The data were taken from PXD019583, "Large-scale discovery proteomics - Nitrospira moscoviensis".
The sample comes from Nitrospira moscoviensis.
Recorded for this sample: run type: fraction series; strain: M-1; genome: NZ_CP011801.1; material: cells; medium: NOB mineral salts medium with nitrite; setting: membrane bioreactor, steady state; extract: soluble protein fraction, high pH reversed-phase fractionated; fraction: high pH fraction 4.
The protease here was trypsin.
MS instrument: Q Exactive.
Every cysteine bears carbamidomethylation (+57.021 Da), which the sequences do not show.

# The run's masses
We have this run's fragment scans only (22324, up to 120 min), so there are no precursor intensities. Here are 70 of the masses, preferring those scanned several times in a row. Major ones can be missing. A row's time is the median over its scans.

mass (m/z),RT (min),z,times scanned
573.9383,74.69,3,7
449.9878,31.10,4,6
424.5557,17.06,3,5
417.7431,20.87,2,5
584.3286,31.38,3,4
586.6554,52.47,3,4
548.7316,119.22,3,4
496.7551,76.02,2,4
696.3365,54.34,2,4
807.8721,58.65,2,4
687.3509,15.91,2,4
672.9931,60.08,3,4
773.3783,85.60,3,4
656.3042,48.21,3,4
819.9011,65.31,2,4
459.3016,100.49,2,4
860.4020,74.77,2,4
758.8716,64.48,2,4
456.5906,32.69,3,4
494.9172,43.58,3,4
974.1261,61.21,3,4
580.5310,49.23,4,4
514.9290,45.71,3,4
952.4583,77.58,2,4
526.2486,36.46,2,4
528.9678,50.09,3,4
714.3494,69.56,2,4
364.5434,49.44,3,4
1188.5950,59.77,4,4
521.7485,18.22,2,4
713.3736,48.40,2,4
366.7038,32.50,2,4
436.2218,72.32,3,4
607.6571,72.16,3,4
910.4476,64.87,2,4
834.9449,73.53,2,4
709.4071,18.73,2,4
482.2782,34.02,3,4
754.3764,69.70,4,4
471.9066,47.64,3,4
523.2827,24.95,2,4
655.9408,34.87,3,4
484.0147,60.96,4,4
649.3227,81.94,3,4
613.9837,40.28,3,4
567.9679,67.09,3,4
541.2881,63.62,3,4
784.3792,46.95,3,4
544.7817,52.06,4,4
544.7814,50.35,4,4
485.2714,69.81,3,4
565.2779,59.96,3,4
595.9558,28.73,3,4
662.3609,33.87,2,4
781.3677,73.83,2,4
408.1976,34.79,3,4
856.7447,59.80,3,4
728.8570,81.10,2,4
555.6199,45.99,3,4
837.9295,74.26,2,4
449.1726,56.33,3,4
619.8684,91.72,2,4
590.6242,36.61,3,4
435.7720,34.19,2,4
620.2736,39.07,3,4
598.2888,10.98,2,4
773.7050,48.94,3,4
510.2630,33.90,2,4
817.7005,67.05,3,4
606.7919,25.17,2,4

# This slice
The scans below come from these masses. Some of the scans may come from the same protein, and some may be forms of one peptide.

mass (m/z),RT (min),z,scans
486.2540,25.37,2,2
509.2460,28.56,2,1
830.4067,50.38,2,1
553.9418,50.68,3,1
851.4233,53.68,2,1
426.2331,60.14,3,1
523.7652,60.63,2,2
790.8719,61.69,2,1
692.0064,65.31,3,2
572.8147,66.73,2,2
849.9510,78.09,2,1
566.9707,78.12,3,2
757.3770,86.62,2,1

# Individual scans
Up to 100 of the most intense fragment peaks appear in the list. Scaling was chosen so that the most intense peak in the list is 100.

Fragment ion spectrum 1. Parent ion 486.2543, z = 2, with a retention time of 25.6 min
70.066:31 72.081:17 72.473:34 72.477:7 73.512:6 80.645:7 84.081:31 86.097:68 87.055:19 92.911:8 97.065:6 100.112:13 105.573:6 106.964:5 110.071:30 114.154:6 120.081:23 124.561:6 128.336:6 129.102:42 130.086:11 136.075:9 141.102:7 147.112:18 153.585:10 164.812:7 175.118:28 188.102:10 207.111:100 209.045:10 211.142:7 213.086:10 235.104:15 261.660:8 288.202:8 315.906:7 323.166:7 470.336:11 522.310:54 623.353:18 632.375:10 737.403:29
Peaks accounted for: 175.118 = y1 +R, 288.202 = y2 +L, 522.310 = y4 +PH, 261.660 = y4++, 623.353 = y5 +T, 737.403 = y6 +N, 235.104 = b2 +SF, 207.111 = a2, 70.066 = Imm-P, 86.097 = Imm-L/I, 87.055 = Imm-N, 110.071 = Imm-H, 120.081 = Imm-F
Peptide candidates:
- SFNTPHLR (99%)

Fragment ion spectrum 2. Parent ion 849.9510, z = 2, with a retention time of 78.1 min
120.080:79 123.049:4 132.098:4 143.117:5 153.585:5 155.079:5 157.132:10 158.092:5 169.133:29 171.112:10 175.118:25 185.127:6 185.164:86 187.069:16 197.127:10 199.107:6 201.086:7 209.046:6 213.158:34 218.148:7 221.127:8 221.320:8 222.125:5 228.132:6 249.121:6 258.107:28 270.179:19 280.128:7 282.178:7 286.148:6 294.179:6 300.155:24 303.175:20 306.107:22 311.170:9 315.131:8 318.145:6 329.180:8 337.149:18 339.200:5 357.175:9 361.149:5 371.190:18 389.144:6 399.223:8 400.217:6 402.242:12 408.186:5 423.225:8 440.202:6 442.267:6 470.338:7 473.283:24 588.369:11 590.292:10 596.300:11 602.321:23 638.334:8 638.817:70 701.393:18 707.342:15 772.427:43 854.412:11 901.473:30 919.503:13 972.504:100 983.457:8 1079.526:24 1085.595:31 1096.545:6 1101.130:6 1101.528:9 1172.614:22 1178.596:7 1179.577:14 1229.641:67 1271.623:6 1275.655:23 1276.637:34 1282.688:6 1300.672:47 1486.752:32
Peaks accounted for: 175.118 = y1 +R, 303.175 = y2 +Q, 402.242 = y3 +V, 473.283 = y4 +A, 602.321 = y5 +E, 701.393 = y6 +V, 772.427 = y7 +A, 901.473 = y8 +E, 972.504 = y9 +A, 1085.595 = y10 +I, 1172.614 = y11 +S, 1229.641 = y12 +G, 1300.672 = y13 +A, 1486.752 = y15 +GE, 213.158 = b2 +VI, 270.179 = b3 +G, 399.223 = b4 +E, 158.092 = y1-NH3, 286.148 = y2-NH3, 1282.688 = y13-H2O, 596.300 = b7-H2O, 185.164 = a2, 143.117 = IG-CO internal, 157.132 = IA-CO internal, 171.112 = IG internal, 185.127 = IA internal, 187.069 = GE internal, 201.086 = EA internal, 228.132 = VQ internal, 258.107 = GEA internal, 300.155 = IGE internal, 329.180 = AGSI internal, 371.190 = IGEA internal
Peptide candidates:
- VIGEAGSIAEAVEAVQR (99%)

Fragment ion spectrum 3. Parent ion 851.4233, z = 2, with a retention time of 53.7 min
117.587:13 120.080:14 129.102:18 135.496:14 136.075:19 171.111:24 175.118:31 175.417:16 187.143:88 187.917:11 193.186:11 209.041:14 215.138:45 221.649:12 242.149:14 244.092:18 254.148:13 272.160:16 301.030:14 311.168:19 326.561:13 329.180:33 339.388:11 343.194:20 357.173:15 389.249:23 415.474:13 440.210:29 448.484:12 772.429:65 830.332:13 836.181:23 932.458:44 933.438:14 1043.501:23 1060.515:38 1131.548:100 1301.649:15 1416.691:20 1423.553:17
Peaks accounted for: 175.118 = y1 +R, 389.249 = y3 +LT, 772.429 = y7, 932.458 = y8 +C, 1060.515 = y9 +Q, 1131.548 = y10 +A, 1301.649 = y12 +GI, 1416.691 = y13 +D, 215.138 = b2 +TI, 1043.501 = y9-NH3, 440.210 = b5-H2O, 187.143 = a2, 171.111 = GI internal, 242.149 = GIA internal, 244.092 = ADG internal, 357.173 = IADG internal
Peptide candidates:
- TIADGIAQCPNTALTR (90%)

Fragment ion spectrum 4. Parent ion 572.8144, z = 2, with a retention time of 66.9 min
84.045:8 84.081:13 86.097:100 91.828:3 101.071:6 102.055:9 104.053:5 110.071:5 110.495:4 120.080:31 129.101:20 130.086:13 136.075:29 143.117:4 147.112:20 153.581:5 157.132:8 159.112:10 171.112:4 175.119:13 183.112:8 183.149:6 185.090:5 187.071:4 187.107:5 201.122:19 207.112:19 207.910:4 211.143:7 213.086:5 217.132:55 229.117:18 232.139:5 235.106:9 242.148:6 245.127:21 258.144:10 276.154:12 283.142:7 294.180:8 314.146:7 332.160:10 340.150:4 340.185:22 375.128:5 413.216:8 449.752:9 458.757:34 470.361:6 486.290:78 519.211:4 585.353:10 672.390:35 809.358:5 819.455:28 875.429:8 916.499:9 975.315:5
Peaks accounted for: 147.112 = y1 +K, 276.154 = y2 +E, 486.290 = y4 +PL, 585.353 = y5 +V, 672.390 = y6 +S, 819.455 = y7 +F, 916.499 = y8 +P, 458.757 = y8++, 229.117 = b2 +ID, 129.101 = y1-H2O, 130.086 = y1-NH3, 258.144 = y2-H2O, 449.752 = y8-H2O++, 201.122 = a2, 159.112 = SV-CO internal, 183.149 = PL-CO internal, 185.090 = DP-CO internal, 187.107 = SV internal, 207.112 = FS-CO internal, 211.143 = PL internal, 213.086 = DP internal, 217.132 = PF-CO internal, 235.106 = FS internal, 245.127 = PF internal, 314.146 = PFS-H2O internal, 332.160 = PFS internal, 340.185 = PLE internal, 84.045 = Imm-E-H2O, 84.081 = Imm-K-NH3, 86.097 = Imm-L/I, 102.055 = Imm-E, 120.080 = Imm-F
Peptide candidates:
- IDPFSVPLEK (99%)

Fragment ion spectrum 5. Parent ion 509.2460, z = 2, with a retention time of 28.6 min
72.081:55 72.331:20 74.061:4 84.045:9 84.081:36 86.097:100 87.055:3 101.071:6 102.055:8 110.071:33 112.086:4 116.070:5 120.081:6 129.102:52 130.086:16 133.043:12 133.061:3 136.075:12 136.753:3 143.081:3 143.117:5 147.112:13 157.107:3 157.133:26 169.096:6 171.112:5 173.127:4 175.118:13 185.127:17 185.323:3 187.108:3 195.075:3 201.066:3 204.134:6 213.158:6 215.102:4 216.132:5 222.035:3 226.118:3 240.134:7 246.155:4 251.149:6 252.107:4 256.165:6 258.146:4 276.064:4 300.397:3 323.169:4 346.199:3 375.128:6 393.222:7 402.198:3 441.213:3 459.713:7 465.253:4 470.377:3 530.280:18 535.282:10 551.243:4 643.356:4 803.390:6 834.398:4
Peaks accounted for: 175.118 = y1 +R, 246.155 = y2 +A, 393.222 = y3 +F, 530.280 = y4 +H, 643.356 = y5 +L, 803.390 = y6 +C, 402.198 = y6++, 459.713 = y7++ +D, 215.102 = b2 +VD, 375.128 = b3 +C, 157.107 = y1-H2O, 187.108 = a2, 251.149 = LH internal, 276.064 = DC internal, 72.081 = Imm-V, 86.097 = Imm-L/I, 110.071 = Imm-H, 112.086 = Imm-R-NH3, 120.081 = Imm-F, 133.043 = Imm-C(cam)
Peptide candidates:
- VDCLHFAR (99%)

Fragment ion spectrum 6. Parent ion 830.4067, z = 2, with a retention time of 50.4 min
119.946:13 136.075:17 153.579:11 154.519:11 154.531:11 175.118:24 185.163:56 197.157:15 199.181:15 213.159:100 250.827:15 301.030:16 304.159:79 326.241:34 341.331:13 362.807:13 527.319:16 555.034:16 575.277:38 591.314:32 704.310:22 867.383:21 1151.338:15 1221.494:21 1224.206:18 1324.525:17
Peaks accounted for: 175.118 = y1 +R, 304.159 = y2 +E, 575.277 = y5 +GVD, 704.310 = y6 +E, 867.383 = y7 +Y, 1221.494 = y10 +CGH, 213.159 = b2 +IV, 326.241 = b3 +I, 185.163 = a2, 136.075 = Imm-Y
Peptide candidates:
- IVILCGHYEGVDER (99%)

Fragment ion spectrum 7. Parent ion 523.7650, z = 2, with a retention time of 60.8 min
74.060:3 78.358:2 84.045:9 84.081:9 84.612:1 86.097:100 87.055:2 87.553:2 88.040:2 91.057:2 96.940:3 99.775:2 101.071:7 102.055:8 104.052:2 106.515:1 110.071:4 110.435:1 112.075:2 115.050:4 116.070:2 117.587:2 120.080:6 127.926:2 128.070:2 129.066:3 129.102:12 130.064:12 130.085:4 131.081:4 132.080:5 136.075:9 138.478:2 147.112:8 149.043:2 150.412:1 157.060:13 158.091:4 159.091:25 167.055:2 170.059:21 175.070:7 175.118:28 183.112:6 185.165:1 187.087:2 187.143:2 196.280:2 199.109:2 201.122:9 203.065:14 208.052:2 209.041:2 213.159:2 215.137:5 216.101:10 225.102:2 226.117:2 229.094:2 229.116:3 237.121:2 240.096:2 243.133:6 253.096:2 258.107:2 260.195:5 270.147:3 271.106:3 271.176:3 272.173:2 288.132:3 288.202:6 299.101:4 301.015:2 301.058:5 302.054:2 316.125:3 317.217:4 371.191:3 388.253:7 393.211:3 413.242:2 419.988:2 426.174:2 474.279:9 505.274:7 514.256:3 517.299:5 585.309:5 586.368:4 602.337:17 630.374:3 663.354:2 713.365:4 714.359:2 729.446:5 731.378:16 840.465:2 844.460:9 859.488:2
Peaks accounted for: 175.118 = y1 +R, 288.202 = y2 +I, 474.279 = y3 +W, 602.337 = y4 +Q, 731.378 = y5 +E, 844.460 = y6 +L, 203.065 = b2 +SD, 158.091 = y1-NH3, 271.176 = y2-NH3, 585.309 = y4-NH3, 713.365 = y5-H2O, 714.359 = y5-NH3, 175.070 = a2, 201.122 = DL-CO internal, 215.137 = LE-CO internal, 229.116 = DL internal, 240.096 = EQ-H2O internal, 243.133 = LE internal, 258.107 = EQ internal, 371.191 = LEQ internal, 84.045 = Imm-E-H2O, 86.097 = Imm-L/I, 88.040 = Imm-D, 101.071 = Imm-Q, 102.055 = Imm-E, 159.091 = Imm-W
Peptide candidates:
- SDLEQWIR (99%)

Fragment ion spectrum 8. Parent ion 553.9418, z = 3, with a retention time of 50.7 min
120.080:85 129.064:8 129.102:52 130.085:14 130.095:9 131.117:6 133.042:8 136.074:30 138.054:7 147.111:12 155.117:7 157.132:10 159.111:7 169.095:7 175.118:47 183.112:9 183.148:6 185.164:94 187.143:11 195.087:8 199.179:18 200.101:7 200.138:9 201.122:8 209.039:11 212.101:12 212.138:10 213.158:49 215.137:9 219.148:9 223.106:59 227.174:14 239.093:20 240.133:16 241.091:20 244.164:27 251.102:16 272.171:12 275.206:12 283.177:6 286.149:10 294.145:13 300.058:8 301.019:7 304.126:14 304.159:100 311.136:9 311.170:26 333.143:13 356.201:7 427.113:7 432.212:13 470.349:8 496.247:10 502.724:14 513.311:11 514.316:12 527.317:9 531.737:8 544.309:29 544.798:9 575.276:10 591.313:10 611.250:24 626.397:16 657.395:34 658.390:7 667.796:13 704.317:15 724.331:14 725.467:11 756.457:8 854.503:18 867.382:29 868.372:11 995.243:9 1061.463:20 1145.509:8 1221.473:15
Same neutral mass as scan 6, at another charge and at about the same time. Recurring here: scan 6's b2, y1, y2, y5, y6, y7 and y10.
Peaks accounted for: 175.118 = y1 +R, 304.159 = y2 +E, 575.276 = y5 +GVD, 704.317 = y6 +E, 867.382 = y7 +Y, 502.724 = y8++ +H, 1061.463 = y9 +G, 1221.473 = y10 +C, 611.250 = y10++, 667.796 = y11++ +L, 724.331 = y12++ +I, 213.158 = b2 +IV, 286.149 = y2-H2O, 185.164 = a2, 133.042 = Imm-C(cam), 136.074 = Imm-Y
Peptide candidates:
- IVILCGHYEGVDER (99%)
Looks chimeric with: SYEVLLQPR (2+), giving 251.102 = b2, 272.171 = y2, 513.311 = y4, 626.397 = y5, 725.467 = y6, 854.503 = y7

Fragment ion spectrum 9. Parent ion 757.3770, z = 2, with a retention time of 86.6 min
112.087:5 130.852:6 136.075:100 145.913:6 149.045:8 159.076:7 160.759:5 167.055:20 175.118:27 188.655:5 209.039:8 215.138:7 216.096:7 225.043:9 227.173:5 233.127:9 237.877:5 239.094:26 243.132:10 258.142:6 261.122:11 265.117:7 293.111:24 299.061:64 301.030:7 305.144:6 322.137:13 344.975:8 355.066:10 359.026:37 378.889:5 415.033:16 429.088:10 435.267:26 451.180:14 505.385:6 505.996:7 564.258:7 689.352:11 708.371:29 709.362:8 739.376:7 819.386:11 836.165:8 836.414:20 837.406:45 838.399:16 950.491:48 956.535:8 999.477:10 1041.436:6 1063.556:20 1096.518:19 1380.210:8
Peaks accounted for: 175.118 = y1 +R, 435.267 = y3 +FL, 708.371 = y6 +SAD, 837.406 = y7 +E, 950.491 = y8 +I, 159.076 = b2 +TG, 322.137 = b3 +Y, 451.180 = b4 +E, 564.258 = b5 +L, 112.087 = Imm-R-NH3, 136.075 = Imm-Y
Peptide candidates:
- TGYELIESADFLR (99%)

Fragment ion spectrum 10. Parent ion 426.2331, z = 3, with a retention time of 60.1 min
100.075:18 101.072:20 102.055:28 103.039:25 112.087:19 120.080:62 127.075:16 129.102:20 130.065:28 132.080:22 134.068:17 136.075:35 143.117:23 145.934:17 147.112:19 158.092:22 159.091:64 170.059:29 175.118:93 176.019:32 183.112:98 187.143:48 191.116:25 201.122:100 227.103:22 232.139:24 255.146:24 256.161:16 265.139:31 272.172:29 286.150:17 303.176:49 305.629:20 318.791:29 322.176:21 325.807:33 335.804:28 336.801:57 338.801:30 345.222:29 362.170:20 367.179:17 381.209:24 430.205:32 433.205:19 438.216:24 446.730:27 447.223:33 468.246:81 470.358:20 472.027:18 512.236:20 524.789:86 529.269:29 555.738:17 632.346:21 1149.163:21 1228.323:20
Peaks accounted for: none made
Peptide candidates: unknown

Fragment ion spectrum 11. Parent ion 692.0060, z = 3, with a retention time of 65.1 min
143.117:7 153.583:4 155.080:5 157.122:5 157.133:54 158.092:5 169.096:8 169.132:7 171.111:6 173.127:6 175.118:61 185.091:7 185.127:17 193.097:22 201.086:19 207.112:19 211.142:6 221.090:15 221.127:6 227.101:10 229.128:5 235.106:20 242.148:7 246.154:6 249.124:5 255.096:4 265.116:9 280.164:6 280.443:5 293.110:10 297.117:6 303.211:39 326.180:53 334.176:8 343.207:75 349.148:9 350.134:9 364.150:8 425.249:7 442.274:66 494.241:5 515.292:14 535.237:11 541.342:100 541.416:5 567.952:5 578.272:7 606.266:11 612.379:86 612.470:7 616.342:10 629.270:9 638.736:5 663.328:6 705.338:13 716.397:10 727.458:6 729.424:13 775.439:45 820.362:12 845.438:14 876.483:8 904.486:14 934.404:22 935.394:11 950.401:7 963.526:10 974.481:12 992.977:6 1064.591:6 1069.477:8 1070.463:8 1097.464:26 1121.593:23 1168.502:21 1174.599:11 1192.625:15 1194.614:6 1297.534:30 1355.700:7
Peaks accounted for: 175.118 = y1 +R, 303.211 = y2 +K, 515.292 = y4 +PD, 616.342 = y5 +T, 729.424 = y6 +L, 876.483 = y7 +F, 963.526 = y8 +S, 1121.593 = y10 +GT, 1192.625 = y11 +A, 1355.700 = y12 +Y, 185.127 = b2 +AL, 242.148 = b3 +G, 158.092 = y1-NH3, 1174.599 = y11-H2O, 992.977 = y18-H2O++, 157.133 = a2, 334.176 = LGY internal, 349.148 = ANY internal, 350.134 = GYE internal, 364.150 = YEA internal
Peptide candidates:
- ALGYEANYAGTSFLTPDKR (99%)

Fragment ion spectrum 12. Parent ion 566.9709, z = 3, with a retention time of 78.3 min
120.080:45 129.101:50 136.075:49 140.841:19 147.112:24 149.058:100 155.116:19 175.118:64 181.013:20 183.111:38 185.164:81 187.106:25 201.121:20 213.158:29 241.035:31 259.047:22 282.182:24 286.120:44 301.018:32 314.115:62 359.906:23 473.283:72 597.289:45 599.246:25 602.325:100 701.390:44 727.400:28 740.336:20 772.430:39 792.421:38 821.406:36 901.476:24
Same neutral mass as scan 2, at another charge and at about the same time. Recurring here: scan 2's b2, y1, y4, y5, y6, y7 and y8.
Peaks accounted for: 175.118 = y1 +R, 473.283 = y4 +AVQ, 602.325 = y5 +E, 701.390 = y6 +V, 772.430 = y7 +A, 901.476 = y8 +E, 213.158 = b2 +VI, 727.400 = b8, 185.164 = a2
Peptide candidates:
- VIGEAGSIAEAVEAVQR (99%)

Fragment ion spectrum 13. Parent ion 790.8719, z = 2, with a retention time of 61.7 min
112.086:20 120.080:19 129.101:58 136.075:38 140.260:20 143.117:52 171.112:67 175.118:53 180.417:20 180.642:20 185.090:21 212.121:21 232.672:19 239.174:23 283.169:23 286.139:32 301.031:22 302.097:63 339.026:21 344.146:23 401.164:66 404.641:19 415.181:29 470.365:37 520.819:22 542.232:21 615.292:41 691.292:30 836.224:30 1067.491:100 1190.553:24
Peaks accounted for: 1067.491 = y11, 171.112 = b2 +VA, 286.139 = b3 +D, 401.164 = b4 +D, 129.101 = y1-H2O, 143.117 = a2, 302.097 = ADD internal, 344.146 = DDI internal, 415.181 = ADDI internal, 136.075 = Imm-Y
Peptide candidates:
- VADDIPYGGGAGMVMK (90%)

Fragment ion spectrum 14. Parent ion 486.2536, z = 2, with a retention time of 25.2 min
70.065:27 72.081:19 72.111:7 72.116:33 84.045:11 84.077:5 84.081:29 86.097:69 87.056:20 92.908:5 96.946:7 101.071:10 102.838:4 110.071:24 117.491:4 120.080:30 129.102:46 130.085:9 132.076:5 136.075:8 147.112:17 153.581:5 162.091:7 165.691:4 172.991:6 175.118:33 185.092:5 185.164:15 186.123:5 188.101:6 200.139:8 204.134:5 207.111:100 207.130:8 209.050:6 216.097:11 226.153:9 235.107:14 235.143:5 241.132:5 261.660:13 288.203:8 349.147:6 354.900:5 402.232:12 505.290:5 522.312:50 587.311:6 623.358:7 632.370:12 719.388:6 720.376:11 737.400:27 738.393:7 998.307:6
The same precursor as scan 1 and at about the same time. The peaks in common include that scan's b2, y1, y2, y4, y4++, y5 and y6.
Peaks accounted for: 175.118 = y1 +R, 288.203 = y2 +L, 522.312 = y4 +PH, 261.660 = y4++, 623.358 = y5 +T, 737.400 = y6 +N, 235.107 = b2 +SF, 349.147 = b3 +N, 505.290 = y4-NH3, 719.388 = y6-H2O, 720.376 = y6-NH3, 207.111 = a2, 188.101 = NT-CO internal, 216.097 = NT internal, 70.065 = Imm-P, 86.097 = Imm-L/I, 87.056 = Imm-N, 110.071 = Imm-H, 120.080 = Imm-F
Peptide candidates:
- SFNTPHLR (99%)

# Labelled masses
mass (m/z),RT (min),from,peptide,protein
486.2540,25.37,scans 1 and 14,SFNTPHLR,TldD/PmbA family protein (A0A0K2GK14)
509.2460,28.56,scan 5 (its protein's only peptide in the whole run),VDCLHFAR,Dipeptide epimerase (A0A0K2G907) (rests on one peptide)
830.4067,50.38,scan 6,IVILCGHYEGVDER,trmD
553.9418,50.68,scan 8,IVILCGHYEGVDER,trmD
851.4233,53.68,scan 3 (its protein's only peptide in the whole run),TIADGIAQCPNTALTR,"Transcriptional regulator, NifA subfamily, Fis Family (A0A0K2GHW8) (rests on one peptide)"
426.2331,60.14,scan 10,unlabelled,-
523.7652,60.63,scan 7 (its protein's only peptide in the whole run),SDLEQWIR,Helix-turn-helix domain-containing protein (A0A0K2G947) (rests on one peptide)
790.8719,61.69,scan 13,VADDIPYGGGAGMVMK,trmD
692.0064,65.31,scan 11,ALGYEANYAGTSFLTPDKR,TldD/PmbA family protein (A0A0K2GK14)
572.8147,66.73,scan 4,IDPFSVPLEK,TldD/PmbA family protein (A0A0K2GK14)
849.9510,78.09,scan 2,VIGEAGSIAEAVEAVQR,devR
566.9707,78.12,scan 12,VIGEAGSIAEAVEAVQR,devR
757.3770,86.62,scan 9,TGYELIESADFLR,TldD/PmbA family protein (A0A0K2GK14)

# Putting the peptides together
- Scans 1, 4, 9, 11 and 14: 4 peptides of TldD/PmbA family protein (NITMOv2_4831, A0A0K2GK14). These scans cover residues 118-127, 194-214 and 263-281 of its 484 residues.
- Scans 6, 8 and 13: 2 peptides of tRNA (guanine-N(1)-)-methyltransferase (trmD, A0A0K2GH73). These scans cover residues 49-64 and 113-126 of its 261 residues.